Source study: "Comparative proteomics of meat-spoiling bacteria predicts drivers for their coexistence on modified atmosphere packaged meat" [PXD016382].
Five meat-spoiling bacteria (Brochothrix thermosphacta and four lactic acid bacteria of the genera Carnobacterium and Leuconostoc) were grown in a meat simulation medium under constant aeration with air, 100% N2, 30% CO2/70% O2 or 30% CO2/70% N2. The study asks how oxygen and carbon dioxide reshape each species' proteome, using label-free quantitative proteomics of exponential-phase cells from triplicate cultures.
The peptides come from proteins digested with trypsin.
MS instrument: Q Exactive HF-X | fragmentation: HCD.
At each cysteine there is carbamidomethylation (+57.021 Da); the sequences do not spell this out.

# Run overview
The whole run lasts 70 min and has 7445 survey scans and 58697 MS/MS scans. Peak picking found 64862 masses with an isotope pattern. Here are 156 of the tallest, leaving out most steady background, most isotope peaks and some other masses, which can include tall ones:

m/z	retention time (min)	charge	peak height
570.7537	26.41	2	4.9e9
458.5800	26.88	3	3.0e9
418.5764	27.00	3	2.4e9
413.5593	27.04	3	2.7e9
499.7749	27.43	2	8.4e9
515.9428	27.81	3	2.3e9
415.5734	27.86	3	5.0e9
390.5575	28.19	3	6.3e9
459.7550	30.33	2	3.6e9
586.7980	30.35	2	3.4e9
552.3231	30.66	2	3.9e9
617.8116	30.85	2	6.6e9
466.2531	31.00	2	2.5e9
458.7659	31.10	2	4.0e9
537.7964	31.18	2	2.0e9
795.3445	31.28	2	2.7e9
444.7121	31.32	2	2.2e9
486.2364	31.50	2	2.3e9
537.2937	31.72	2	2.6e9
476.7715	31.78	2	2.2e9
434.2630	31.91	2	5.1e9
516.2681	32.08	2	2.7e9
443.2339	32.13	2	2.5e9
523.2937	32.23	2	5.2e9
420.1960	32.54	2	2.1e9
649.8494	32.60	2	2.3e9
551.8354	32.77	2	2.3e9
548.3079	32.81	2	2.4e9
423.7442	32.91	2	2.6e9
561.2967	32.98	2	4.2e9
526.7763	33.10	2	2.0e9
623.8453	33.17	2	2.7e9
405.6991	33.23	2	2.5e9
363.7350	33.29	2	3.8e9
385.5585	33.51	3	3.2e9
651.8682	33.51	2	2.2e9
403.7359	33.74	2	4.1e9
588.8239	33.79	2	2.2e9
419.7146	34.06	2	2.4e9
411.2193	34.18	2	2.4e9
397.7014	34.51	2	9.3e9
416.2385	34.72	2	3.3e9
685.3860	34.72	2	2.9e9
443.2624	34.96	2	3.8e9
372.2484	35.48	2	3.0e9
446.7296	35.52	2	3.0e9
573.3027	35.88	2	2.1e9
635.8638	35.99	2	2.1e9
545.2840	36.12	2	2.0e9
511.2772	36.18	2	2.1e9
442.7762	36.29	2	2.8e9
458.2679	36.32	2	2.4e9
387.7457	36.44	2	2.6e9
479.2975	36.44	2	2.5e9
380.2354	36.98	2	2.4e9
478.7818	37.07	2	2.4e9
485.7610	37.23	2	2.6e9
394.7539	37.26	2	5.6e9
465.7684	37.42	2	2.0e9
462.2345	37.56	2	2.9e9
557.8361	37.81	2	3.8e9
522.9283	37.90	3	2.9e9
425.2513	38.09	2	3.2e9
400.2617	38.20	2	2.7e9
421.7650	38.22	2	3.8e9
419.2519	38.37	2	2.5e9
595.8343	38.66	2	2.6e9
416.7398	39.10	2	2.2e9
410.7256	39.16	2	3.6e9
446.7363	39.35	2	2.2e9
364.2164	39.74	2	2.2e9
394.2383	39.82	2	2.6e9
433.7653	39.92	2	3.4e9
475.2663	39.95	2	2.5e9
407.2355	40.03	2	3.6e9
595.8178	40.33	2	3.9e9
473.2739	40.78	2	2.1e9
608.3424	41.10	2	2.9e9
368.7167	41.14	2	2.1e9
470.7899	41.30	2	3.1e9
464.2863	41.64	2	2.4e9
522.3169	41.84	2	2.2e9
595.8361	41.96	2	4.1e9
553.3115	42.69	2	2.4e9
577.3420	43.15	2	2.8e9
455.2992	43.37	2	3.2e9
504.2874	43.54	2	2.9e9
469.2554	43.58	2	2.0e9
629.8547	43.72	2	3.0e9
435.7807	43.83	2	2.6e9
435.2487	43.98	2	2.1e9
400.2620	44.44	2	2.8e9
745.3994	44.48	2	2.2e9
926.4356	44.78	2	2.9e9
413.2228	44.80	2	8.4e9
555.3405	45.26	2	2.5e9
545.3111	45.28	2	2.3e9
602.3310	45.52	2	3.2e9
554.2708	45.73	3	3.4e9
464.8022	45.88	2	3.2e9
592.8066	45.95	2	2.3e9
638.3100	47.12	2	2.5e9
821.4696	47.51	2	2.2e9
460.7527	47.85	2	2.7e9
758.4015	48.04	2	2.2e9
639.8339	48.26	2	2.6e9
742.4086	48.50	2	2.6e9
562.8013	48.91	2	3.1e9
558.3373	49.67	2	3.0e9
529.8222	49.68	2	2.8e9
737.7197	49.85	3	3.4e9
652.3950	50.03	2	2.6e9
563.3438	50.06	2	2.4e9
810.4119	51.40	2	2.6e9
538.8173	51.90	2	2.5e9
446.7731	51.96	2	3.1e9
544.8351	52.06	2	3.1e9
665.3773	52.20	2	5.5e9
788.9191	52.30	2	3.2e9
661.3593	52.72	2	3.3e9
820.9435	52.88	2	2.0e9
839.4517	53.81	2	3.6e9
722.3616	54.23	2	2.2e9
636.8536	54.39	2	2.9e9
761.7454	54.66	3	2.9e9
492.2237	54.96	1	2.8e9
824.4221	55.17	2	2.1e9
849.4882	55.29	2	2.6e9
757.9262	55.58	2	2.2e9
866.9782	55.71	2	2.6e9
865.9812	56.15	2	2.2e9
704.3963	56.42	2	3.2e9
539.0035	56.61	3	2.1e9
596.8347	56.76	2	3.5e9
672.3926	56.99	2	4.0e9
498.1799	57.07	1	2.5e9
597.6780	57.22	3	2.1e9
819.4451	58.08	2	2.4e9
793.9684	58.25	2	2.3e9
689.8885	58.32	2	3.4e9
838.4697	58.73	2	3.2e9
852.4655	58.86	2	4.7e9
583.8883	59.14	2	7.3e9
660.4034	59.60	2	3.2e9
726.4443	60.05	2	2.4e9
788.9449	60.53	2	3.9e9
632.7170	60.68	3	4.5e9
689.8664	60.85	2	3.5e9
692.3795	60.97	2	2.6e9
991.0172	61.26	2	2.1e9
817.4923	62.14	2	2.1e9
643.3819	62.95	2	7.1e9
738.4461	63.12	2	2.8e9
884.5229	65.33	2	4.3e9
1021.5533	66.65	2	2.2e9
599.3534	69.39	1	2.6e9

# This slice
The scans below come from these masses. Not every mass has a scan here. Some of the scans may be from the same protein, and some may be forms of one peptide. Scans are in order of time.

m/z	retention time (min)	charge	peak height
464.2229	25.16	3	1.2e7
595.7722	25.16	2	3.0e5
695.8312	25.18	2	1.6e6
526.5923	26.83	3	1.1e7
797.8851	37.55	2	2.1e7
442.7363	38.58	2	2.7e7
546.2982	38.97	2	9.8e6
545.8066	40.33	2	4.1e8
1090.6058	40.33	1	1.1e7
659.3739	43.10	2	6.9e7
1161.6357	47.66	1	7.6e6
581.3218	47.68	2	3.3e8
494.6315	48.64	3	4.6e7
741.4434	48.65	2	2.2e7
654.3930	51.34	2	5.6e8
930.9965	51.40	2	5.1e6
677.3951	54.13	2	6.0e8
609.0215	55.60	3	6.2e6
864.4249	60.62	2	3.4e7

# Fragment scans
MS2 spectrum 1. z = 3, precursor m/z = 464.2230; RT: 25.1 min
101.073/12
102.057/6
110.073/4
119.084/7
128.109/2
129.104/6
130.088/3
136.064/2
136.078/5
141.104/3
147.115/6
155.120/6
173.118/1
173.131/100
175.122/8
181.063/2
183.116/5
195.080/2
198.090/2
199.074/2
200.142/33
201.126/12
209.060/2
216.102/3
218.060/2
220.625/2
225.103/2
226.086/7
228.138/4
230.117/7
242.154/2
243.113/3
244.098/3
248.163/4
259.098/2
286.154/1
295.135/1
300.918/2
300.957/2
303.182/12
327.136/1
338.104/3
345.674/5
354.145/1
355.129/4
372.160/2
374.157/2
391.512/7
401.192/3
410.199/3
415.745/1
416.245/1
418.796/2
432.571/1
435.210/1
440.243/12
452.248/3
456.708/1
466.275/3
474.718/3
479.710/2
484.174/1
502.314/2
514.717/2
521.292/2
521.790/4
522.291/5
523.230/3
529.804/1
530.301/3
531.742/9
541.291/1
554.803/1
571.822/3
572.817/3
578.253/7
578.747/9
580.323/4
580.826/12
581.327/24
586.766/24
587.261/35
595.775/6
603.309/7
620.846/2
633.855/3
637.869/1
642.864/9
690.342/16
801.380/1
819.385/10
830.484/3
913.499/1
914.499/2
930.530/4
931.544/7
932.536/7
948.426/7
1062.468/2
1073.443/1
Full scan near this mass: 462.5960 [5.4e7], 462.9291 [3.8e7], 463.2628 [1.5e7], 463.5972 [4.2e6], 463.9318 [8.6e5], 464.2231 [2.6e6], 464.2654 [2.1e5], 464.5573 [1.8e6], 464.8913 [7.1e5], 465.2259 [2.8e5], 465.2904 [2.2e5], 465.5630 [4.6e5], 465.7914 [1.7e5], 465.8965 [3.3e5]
Peptide call: SLQNEESYHQR, 99%
From: LysR family transcriptional regulator (BTBSAS_50121, A0A1D2LPE4)
Peak labels:
- immonium Q, 101.073
- immonium E, 102.057
- immonium H, 110.073
- immonium Y, 136.078
- a2, 173.131
- y1, 175.122
- b2-H2O, 183.116
- b2, 201.126
- int. NE-CO, 216.102
- y3++, 220.625
- int. NE-H2O, 226.086
- int. LQ, 242.154
- int. QN, 243.113
- int. NE, 244.098
- int. EE, 259.098
- y2-NH3, 286.154
- y2, 303.182
- y5++, 345.674
- y6-H2O++, 401.192
- y6++, 410.199
- y10+++, 435.210
- y3, 440.243
- y7++, 474.718
- y8-NH3++, 523.230
- y8++, 531.742
- y9-H2O++, 586.766
- y9-NH3++, 587.261
- y9++, 595.775
- y4, 603.309
- y5, 690.342
- y6-H2O, 801.380
- y6, 819.385
- y7, 948.426
- y8, 1062.468

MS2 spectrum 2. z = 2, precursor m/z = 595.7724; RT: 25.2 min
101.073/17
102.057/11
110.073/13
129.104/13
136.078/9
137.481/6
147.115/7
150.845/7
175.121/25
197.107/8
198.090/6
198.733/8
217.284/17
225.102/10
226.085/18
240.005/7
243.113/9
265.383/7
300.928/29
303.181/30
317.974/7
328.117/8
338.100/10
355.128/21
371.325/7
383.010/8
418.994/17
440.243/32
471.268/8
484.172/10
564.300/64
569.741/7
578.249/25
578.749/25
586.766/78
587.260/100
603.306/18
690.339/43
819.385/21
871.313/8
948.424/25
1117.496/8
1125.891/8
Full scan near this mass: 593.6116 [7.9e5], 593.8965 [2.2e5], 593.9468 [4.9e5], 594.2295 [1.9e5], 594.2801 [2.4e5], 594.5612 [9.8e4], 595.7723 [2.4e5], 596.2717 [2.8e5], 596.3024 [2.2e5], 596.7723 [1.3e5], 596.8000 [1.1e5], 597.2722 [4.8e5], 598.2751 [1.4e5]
Against scan 1, the neutral mass is about 200.12 Da lighter. The two peak together, so the shorter may have broken off the longer in the ion source. The peaks in common include that scan's y1, y2, y3, y4, y5, y6 and y7.
Peptide call: QNEESYHQR, 99%
From: LysR family transcriptional regulator (BTBSAS_50121, A0A1D2LPE4)
Peak labels:
- a1, 101.073
- immonium E, 102.057
- immonium H, 110.073
- immonium Y, 136.078
- y1, 175.121
- b2-H2O, 225.102
- b2-NH3, 226.085
- b2, 243.113
- y2, 303.181
- b3-NH3, 355.128
- y3, 440.243
- b4-NH3, 484.172
- p-H2O++, 586.766
- p-NH3++, 587.260
- y4, 603.306
- y5, 690.339
- y6, 819.385
- y7, 948.424

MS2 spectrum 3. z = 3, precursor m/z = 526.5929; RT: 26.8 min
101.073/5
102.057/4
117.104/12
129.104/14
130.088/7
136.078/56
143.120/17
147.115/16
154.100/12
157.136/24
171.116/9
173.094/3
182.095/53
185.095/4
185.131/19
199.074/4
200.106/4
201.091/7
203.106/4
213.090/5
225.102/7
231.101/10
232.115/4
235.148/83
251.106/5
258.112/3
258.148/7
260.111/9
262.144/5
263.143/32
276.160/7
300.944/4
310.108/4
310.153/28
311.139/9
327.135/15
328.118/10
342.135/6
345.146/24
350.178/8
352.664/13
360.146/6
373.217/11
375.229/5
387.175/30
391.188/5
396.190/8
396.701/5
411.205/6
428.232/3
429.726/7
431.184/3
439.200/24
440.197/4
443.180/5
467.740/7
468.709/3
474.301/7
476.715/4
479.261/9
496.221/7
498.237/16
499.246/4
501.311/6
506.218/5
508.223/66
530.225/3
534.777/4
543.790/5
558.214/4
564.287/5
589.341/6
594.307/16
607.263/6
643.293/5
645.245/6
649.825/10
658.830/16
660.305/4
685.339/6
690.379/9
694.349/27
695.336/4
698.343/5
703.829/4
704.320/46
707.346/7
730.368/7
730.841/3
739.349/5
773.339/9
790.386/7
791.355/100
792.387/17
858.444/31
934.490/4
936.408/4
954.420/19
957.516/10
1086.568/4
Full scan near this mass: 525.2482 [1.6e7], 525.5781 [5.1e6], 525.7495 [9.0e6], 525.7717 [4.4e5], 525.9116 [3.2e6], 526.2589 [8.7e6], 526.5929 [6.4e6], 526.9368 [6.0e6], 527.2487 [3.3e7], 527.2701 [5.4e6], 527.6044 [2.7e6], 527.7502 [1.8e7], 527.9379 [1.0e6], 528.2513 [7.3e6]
Peptide call: unknown

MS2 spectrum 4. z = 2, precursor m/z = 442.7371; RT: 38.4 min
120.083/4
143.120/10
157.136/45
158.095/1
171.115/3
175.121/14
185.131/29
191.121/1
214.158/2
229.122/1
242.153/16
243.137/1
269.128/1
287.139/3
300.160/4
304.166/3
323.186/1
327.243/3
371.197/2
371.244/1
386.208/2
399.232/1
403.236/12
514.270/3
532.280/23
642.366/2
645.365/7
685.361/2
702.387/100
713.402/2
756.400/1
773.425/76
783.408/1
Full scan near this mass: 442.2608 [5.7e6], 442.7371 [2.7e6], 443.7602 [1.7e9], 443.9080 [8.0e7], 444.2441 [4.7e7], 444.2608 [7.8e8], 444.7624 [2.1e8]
Peptide call: no confident match

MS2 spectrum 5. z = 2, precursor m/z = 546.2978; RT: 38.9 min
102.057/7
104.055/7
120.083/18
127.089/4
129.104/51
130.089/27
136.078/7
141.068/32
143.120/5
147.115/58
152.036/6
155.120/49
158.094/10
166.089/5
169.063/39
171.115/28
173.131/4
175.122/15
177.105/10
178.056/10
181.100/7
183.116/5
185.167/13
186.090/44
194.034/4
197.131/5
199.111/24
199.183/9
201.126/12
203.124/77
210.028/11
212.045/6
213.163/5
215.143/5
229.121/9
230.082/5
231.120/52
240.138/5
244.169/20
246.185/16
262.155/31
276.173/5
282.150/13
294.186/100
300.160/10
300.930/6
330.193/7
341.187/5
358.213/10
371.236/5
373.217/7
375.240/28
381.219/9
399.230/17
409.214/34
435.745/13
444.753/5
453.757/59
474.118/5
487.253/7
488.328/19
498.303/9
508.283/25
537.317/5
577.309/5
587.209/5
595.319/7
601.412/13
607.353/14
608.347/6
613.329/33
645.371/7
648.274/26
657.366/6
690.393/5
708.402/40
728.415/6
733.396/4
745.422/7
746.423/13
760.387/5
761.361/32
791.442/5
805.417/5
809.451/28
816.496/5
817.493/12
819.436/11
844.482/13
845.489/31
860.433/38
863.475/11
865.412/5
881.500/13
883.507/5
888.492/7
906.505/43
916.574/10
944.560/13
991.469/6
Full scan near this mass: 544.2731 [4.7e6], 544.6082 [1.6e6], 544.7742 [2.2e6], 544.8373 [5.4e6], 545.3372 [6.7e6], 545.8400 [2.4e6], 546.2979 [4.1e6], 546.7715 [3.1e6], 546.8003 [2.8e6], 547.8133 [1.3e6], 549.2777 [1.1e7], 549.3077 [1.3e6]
Peptide call: ANPTTVVN[Deamidated]FK, 99%
From: DUF2187 domain-containing protein (BTBSAS_40124, A0A1D2K490)
Peak labels:
- immonium F, 120.083
- y1-H2O, 129.104
- y1-NH3, 130.089
- y1, 147.115
- a2, 158.094
- b2-NH3, 169.063
- b2, 186.090
- y2-H2O, 276.173
- int. PTT-H2O, 282.150
- y2, 294.186
- int. PTT, 300.160
- int. PTTV, 399.230
- y3, 409.214
- y8-H2O++, 444.753
- y8++, 453.757
- int. PTTVV, 498.303
- y4, 508.283
- y5, 607.353
- int. PTTVVN[Deamidated], 613.329
- y6-H2O, 690.393
- y6, 708.402
- y7-H2O, 791.442
- y7, 809.451
- y8-H2O, 888.492
- y8, 906.505

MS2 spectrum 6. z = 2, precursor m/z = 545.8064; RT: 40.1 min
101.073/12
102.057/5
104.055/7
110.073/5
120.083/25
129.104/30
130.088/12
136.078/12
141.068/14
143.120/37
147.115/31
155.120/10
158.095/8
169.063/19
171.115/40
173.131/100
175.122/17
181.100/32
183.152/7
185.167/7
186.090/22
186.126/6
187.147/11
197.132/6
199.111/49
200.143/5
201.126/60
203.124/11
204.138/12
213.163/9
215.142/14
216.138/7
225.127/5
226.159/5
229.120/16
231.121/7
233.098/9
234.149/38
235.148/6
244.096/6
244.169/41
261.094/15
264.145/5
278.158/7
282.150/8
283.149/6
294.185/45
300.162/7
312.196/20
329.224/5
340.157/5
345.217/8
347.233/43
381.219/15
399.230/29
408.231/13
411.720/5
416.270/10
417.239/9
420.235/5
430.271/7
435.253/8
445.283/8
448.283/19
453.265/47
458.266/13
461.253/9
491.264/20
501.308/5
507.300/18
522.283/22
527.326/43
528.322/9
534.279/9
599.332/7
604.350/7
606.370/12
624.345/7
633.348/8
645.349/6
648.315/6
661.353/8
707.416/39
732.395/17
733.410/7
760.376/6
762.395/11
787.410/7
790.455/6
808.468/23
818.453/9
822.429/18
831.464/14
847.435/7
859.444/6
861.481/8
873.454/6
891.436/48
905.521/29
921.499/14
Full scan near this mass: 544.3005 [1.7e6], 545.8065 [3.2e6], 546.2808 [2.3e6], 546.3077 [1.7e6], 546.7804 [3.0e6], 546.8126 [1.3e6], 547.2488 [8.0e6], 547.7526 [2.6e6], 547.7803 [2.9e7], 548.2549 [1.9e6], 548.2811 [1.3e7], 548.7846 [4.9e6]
Relative to scan 5, this peptide measures about 0.98 Da lighter. Shared peaks include that scan's b2, y1 and y2. Shifted by that mass: scan 5's y3 to 408.231, y4 to 507.300, y5 to 606.370, y6 to 707.416, y7 to 808.468.
Peptide call: ANPTTVVNFK, 99%
From: DUF2187 domain-containing protein (BTBSAS_40124, A0A1D2K490)
Peak labels:
- immonium F, 120.083
- y1-H2O, 129.104
- y1-NH3, 130.088
- y1, 147.115
- a2, 158.095
- b2-NH3, 169.063
- b2, 186.090
- int. PTT-H2O, 282.150
- y2, 294.185
- int. PTT, 300.162
- int. PTTV, 399.230
- y3, 408.231
- y8++, 453.265
- y4, 507.300
- y5, 606.370
- y6, 707.416
- y7-H2O, 790.455
- y7, 808.468
- y8, 905.521

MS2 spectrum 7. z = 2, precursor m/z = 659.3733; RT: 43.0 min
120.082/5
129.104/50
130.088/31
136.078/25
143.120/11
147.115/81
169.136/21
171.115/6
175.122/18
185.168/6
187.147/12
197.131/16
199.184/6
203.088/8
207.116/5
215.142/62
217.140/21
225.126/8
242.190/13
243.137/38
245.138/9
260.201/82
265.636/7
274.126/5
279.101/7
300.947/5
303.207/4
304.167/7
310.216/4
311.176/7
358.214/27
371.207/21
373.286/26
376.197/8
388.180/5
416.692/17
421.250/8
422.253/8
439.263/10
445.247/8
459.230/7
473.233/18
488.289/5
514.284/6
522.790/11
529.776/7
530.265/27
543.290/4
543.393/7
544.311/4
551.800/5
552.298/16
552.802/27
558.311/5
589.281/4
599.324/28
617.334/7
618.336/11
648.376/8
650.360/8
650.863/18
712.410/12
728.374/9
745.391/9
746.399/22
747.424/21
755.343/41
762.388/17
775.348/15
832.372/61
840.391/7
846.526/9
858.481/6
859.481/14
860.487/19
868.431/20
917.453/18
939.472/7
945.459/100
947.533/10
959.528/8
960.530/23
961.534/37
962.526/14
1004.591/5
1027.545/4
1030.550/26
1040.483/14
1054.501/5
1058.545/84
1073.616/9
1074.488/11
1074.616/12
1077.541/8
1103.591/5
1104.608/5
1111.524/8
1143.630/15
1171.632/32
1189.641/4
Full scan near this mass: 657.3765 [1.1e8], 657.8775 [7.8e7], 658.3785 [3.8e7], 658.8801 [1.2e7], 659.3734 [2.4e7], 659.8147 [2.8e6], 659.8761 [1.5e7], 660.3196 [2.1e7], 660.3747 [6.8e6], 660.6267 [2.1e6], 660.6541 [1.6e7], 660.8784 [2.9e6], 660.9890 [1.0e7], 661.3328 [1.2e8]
Peptide call: RVDMSGEGIILK, 99%
From: DUF2187 domain-containing protein (BTBSAS_40124, A0A1D2K490)
Peak labels:
- y1-H2O, 129.104
- y1-NH3, 130.088
- y1, 147.115
- y2-H2O, 242.190
- y2, 260.201
- b3, 371.207
- y3, 373.286
- b7++, 388.180
- b8++, 416.692
- b9++, 473.233
- b10++, 529.776
- y5, 543.393
- b5, 589.281
- p-H2O++, 650.360
- p-NH3++, 650.863
- b7, 775.348
- b8, 832.372
- b9, 945.459
- y9, 947.533
- a10, 1030.550
- b10, 1058.545
- y11-H2O, 1143.630
- b11, 1171.632
Probably co-isolated: EIITLQENAGVK/2 at m/z 657.88, with b2 243.137, y3 303.207, y5 488.289, y6 617.334, y7 745.391, y8 858.481, y9 959.528

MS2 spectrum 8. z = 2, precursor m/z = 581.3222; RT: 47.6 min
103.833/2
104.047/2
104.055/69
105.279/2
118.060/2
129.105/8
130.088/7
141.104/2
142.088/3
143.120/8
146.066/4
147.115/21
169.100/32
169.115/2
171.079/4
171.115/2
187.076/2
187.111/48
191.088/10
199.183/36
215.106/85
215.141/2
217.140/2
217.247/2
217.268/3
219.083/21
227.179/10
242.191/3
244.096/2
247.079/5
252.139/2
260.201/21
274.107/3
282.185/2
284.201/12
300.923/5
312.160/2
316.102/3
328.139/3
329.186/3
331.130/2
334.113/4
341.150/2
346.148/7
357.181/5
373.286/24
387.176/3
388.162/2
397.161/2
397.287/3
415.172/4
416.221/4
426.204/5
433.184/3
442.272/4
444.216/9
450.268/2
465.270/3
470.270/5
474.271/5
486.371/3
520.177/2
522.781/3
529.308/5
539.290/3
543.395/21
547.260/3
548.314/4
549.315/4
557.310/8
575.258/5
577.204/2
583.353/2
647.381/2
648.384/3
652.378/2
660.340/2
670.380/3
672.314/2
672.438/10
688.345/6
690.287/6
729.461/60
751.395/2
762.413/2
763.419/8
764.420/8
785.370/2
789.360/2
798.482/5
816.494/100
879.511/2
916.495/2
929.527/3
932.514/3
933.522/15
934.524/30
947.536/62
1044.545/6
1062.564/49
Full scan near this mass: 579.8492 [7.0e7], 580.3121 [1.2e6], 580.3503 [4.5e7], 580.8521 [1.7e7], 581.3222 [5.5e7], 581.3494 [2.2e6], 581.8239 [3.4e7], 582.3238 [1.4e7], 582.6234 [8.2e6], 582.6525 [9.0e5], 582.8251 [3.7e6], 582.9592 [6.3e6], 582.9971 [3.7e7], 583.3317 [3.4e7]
Relative to scan 7, the neutral mass is about 156.10 Da lighter. Shared peaks include that scan's y1, y2, y3, y5 and y9. Moved by the same mass: that scan's b3 to 215.106 (b2 here), b5 to 433.184 (b4 here), b9 to 789.360 (b8 here).
Peptide call: VDMSGEGIILK, 99%
From: DUF2187 domain-containing protein (BTBSAS_40124, A0A1D2K490)
Peak labels:
- immonium M, 104.055
- y1-H2O, 129.105
- y1-NH3, 130.088
- int. GI-CO, 143.120
- y1, 147.115
- int. GI, 171.115
- int. GE, 187.076
- a2, 187.111
- int. MS-CO, 191.088
- b2, 215.106
- int. MS, 219.083
- y2-H2O, 242.191
- int. GEG, 244.096
- int. DM, 247.079
- y2, 260.201
- int. SGE, 274.107
- int. DMS-H2O, 316.102
- b3-H2O, 328.139
- int. SGEG, 331.130
- int. DMS, 334.113
- b3, 346.148
- int. GEGI, 357.181
- y3, 373.286
- b4-H2O, 415.172
- b4, 433.184
- y9-H2O++, 465.270
- y9++, 474.271
- y4, 486.371
- y10-H2O++, 522.781
- y5, 543.395
- y6, 672.438
- y7, 729.461
- b8, 789.360
- y8-H2O, 798.482
- y8, 816.494
- y9-H2O, 929.527
- y9, 947.536
- y10-H2O, 1044.545
- y10, 1062.564
Probably co-isolated: LIGIDVGGTSVK/2 at m/z 579.85, with b2 227.179, b3 284.201, b4 397.287, y6 548.314, y7 647.381, y8 762.413, y10 932.514

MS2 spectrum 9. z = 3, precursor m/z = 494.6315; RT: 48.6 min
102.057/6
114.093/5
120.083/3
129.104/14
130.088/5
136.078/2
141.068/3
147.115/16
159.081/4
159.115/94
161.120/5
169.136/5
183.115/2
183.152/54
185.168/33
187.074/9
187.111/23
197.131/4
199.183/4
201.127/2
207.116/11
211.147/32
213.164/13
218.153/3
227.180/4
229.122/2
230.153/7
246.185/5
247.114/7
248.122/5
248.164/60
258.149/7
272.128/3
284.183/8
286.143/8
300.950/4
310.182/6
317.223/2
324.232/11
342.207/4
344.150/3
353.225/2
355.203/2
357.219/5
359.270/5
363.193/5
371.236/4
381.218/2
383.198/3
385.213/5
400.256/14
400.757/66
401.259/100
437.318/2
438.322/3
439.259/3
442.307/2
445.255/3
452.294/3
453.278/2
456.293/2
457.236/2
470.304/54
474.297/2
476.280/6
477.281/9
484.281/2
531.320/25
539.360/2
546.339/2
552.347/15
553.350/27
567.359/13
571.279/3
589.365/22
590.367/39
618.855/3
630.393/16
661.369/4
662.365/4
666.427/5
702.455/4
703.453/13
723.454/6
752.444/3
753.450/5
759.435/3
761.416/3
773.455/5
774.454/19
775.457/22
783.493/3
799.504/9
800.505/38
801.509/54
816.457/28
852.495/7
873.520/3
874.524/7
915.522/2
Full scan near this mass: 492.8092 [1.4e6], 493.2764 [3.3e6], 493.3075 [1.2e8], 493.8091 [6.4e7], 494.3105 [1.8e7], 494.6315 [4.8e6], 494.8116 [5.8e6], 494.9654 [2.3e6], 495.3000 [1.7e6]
Peptide call: KEIVPVGEVGDLVK, 99%
From: DUF2187 domain-containing protein (BTBSAS_40124, A0A1D2K490)
Peak labels:
- immonium E, 102.057
- y1-H2O, 129.104
- y1-NH3, 130.088
- y1, 147.115
- a2, 230.153
- y2, 246.185
- b2, 258.149
- b5++, 284.183
- b3-H2O, 353.225
- y3, 359.270
- b3, 371.236
- a4, 442.307
- b4-H2O, 452.294
- b4-NH3, 453.278
- y4-H2O, 456.293
- b4, 470.304
- y4, 474.297
- y5, 531.320
- a5, 539.360
- b5, 567.359
- b12++, 618.855
- y6, 630.393
- b6, 666.427
- b7, 723.454
- y7, 759.435
- y8, 816.457
- b8, 852.495
- y9, 915.522

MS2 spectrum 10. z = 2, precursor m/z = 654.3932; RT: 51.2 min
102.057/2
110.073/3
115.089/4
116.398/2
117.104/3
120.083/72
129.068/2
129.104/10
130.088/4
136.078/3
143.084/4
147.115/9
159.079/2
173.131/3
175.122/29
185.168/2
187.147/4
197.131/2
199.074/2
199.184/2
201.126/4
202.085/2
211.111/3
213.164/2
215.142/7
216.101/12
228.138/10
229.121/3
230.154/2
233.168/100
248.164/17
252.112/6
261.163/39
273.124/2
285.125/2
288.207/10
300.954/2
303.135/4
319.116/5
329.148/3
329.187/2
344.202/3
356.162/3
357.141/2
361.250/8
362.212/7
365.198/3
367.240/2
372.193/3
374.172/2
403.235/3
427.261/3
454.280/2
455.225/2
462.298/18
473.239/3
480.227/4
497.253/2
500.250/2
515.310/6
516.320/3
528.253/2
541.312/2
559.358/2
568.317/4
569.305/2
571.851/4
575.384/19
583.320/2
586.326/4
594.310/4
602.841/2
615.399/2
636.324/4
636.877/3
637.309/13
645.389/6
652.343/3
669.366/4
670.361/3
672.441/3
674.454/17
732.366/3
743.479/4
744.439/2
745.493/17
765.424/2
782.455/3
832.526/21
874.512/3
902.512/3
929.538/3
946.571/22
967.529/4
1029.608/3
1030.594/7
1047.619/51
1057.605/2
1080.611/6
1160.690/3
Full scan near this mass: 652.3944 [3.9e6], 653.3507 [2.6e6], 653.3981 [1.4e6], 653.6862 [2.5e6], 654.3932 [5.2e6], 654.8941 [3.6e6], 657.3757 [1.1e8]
Peptide call: FLTNSAVLTITK, 99%
From: DUF2187 domain-containing protein (BTBSAS_40124, A0A1D2K490)
Peak labels:
- immonium F, 120.083
- y1-H2O, 129.104
- y1-NH3, 130.088
- y1, 147.115
- int. SA, 159.079
- int. VL-CO, 185.168
- int. LT-CO, 187.147
- int. LT-H2O, 197.131
- int. NS, 202.085
- int. VL, 213.164
- int. LT, 215.142
- int. TN, 216.101
- y2-H2O, 230.154
- a2, 233.168
- y2, 248.164
- b2, 261.163
- int. NSA, 273.124
- int. TNS-H2O, 285.125
- int. TNS, 303.135
- int. LTN, 329.187
- b3-H2O, 344.202
- y3, 361.250
- b3, 362.212
- int. NSAV, 372.193
- int. TNSA, 374.172
- y4, 462.298
- y10-H2O++, 515.310
- y11-H2O++, 571.851
- y5, 575.384
- p-H2O++, 645.389
- y6, 674.454
- y7, 745.493
- y8, 832.526
- y9-NH3, 929.538
- y9, 946.571
- y10-H2O, 1029.608
- y10-NH3, 1030.594
- y10, 1047.619
Probably co-isolated: AAEDLEKEGISAEVIDLR/3 at m/z 653.35, with b2 143.084, y1 175.122, y2 288.207, y3 403.235, y4 516.320, y6 744.439, y8 902.512

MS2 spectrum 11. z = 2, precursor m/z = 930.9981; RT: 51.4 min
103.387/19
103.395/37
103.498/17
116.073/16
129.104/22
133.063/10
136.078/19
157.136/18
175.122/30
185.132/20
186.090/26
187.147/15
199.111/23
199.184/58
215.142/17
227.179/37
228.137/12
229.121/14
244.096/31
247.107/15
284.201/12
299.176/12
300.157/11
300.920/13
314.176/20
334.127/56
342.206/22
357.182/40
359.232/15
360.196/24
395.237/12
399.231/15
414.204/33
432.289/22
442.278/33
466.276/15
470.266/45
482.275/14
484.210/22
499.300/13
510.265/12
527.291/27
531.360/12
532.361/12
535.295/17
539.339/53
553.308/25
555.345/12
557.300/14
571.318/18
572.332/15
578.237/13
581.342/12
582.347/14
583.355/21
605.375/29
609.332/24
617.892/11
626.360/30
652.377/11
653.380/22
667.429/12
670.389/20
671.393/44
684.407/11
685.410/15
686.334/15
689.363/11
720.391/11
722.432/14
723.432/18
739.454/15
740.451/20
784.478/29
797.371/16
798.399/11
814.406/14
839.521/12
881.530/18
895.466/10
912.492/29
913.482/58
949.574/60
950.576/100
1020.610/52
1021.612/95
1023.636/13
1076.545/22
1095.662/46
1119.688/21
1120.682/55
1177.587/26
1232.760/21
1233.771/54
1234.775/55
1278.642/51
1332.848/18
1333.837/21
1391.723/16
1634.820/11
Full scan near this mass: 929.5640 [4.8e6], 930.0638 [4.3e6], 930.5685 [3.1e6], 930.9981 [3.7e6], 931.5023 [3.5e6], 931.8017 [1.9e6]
Peptide call: LIDQLTTYVQEDKPTP, 99%
From: LysR family transcriptional regulator (BTBSAS_50121, A0A1D2LPE4)
Peak labels:
- y1, 116.073
- immonium Y, 136.078
- y2-H2O, 199.111
- a2, 199.184
- b2, 227.179
- y3, 314.176
- b3, 342.206
- y4, 442.278
- b4, 470.266
- y5, 557.300
- b5, 583.355
- b6, 684.407
- y6, 686.334
- y7-NH3, 797.371
- y7, 814.406
- y8-H2O, 895.466
- y8, 913.482
- y9, 1076.545
- y10, 1177.587
- y11, 1278.642
- y12, 1391.723
- y14, 1634.820
Probably co-isolated: ANLDLVLVAPNAKPPVAR/2 at m/z 929.56, with y1 175.122, b2 186.090, b3 299.176, b4 414.204, b5 527.291, y5 539.339, b6 626.360, y6 667.429, y9 949.574, y10 1020.610, y12 1232.760

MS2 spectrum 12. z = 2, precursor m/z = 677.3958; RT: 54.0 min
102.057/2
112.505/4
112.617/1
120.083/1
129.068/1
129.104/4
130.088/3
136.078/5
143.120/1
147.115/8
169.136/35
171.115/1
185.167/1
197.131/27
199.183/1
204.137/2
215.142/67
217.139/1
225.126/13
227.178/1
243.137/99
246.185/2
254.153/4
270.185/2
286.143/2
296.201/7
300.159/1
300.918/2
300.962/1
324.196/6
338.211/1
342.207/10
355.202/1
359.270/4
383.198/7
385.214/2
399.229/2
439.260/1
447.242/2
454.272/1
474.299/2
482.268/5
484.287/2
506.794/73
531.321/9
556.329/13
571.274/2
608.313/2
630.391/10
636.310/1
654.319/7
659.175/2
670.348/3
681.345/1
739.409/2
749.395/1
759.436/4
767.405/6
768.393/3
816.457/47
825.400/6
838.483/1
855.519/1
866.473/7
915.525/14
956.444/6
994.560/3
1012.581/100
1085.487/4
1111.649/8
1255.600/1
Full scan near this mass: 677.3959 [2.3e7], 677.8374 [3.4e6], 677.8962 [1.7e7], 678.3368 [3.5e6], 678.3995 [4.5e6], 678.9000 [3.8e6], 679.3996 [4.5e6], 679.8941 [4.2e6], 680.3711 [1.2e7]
Compared with scan 9, this peptide measures about 128.10 Da lighter. Shared peaks include scan 9's y2, y3, y4, y5, y6, y7, y8 and y9. Moved by the same mass: that scan's b3 to 243.137 (b2 here), b4 to 342.207 (b3 here), b5 to 439.260 (b4 here).
Peptide call: EIVPVGEVGDLVK, 99%
From: DUF2187 domain-containing protein (BTBSAS_40124, A0A1D2K490)
Peak labels:
- a1, 102.057
- y1-H2O, 129.104
- y1-NH3, 130.088
- y1, 147.115
- int. VP-CO, 169.136
- int. VP, 197.131
- a2, 215.142
- b2-H2O, 225.126
- b2, 243.137
- y2, 246.185
- int. PVG, 254.153
- int. VGE, 286.143
- int. VPV, 296.201
- b3-H2O, 324.196
- b3, 342.207
- y3, 359.270
- int. PVGE, 383.198
- int. VGEV, 385.214
- b4, 439.260
- y4, 474.299
- int. PVGEV, 482.268
- y10++, 506.794
- y5, 531.321
- y11++, 556.329
- y6, 630.391
- y7, 759.436
- y8, 816.457
- y9, 915.525
- y10, 1012.581
- y11, 1111.649

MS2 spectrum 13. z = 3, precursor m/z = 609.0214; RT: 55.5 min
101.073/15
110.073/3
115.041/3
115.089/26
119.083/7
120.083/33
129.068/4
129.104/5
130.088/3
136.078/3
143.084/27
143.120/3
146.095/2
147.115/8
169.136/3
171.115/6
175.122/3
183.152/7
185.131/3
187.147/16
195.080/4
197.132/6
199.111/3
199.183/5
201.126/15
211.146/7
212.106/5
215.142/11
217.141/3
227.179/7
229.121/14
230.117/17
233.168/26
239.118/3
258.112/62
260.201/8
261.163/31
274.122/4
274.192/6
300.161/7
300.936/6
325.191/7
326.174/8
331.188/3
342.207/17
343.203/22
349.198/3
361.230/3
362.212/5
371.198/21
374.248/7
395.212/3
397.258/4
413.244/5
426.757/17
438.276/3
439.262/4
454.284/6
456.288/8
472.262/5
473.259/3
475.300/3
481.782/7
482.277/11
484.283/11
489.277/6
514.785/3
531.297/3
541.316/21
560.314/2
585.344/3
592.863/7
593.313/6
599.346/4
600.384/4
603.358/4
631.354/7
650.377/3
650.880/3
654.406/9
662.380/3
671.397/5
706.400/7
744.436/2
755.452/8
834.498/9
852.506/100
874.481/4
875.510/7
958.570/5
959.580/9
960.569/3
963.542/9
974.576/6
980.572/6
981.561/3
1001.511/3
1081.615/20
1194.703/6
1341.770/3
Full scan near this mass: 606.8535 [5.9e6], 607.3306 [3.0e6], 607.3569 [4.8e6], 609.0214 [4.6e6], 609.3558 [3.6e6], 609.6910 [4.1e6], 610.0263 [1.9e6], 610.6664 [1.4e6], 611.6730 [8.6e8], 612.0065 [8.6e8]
Peptide call: AADLLFLTQPTISGHIK, 99%
From: LysR family transcriptional regulator (BTBSAS_50121, A0A1D2LPE4)
Peak labels:
- immonium Q, 101.073
- immonium H, 110.073
- a2, 115.089
- immonium F, 120.083
- y1-H2O, 129.104
- y1-NH3, 130.088
- b2, 143.084
- y1, 147.115
- int. PT-CO, 171.115
- int. LT-CO, 187.147
- int. LT-H2O, 197.132
- int. PT, 199.111
- int. LL-CO, 199.183
- int. IS, 201.126
- int. LT, 215.142
- int. LL, 227.179
- int. DL, 229.121
- a3, 230.117
- int. LF-CO, 233.168
- b3, 258.112
- y2, 260.201
- int. LF, 261.163
- int. ADL, 300.161
- int. DLL, 342.207
- a4, 343.203
- int. FLT, 362.212
- b4, 371.198
- int. LLF, 374.248
- int. ISGH, 395.212
- y3, 397.258
- int. ADLL, 413.244
- y8++, 426.757
- y4, 454.284
- a5, 456.288
- int. LFLT, 475.300
- y9-H2O++, 481.782
- y9-NH3++, 482.277
- b5, 484.283
- int. DLLF, 489.277
- y5, 541.316
- y16+++, 585.344
- int. PTISGH, 593.313
- a6, 603.358
- b6, 631.354
- y6, 654.406
- y12-H2O++, 662.380
- b7, 744.436
- y7, 755.452
- y8-H2O, 834.498
- y8, 852.506
- y9-NH3, 963.542
- y9, 980.572
- y10, 1081.615
- y11, 1194.703
- y12, 1341.770

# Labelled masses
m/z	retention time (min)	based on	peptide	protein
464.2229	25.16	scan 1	SLQNEESYHQR	LysR family transcriptional regulator (A0A1D2LPE4)
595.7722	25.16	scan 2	QNEESYHQR	LysR family transcriptional regulator (A0A1D2LPE4)
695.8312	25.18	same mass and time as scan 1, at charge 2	SLQNEESYHQR	LysR family transcriptional regulator (A0A1D2LPE4)
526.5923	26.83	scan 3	unknown	-
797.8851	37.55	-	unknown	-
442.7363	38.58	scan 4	unknown	-
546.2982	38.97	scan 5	ANPTTVVN[Deamidated]FK	DUF2187 domain-containing protein (A0A1D2K490)
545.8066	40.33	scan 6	ANPTTVVNFK	DUF2187 domain-containing protein (A0A1D2K490)
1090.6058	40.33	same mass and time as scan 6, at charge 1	ANPTTVVNFK	DUF2187 domain-containing protein (A0A1D2K490)
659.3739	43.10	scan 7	RVDMSGEGIILK	DUF2187 domain-containing protein (A0A1D2K490)
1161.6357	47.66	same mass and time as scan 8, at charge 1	VDMSGEGIILK	DUF2187 domain-containing protein (A0A1D2K490)
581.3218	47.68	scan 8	VDMSGEGIILK	DUF2187 domain-containing protein (A0A1D2K490)
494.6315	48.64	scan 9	KEIVPVGEVGDLVK	DUF2187 domain-containing protein (A0A1D2K490)
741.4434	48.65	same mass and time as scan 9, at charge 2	KEIVPVGEVGDLVK	DUF2187 domain-containing protein (A0A1D2K490)
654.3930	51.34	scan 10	FLTNSAVLTITK	DUF2187 domain-containing protein (A0A1D2K490)
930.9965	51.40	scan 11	LIDQLTTYVQEDKPTP	LysR family transcriptional regulator (A0A1D2LPE4)
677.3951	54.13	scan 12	EIVPVGEVGDLVK	DUF2187 domain-containing protein (A0A1D2K490)
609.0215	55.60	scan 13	AADLLFLTQPTISGHIK	LysR family transcriptional regulator (A0A1D2LPE4)
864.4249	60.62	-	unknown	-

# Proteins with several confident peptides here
- Scans 1, 2, 11 and 13: 4 peptides of LysR family transcriptional regulator (BTBSAS_50121, A0A1D2LPE4). These scans cover residues 20-36, 81-91 and 265-280 of its 280 residues.
- Scans 5, 6, 7, 8, 9, 10 and 12: 6 peptides of DUF2187 domain-containing protein (BTBSAS_40124, A0A1D2K490). These scans cover residues 5-18, 21-44 and 54-63 of its 70 residues.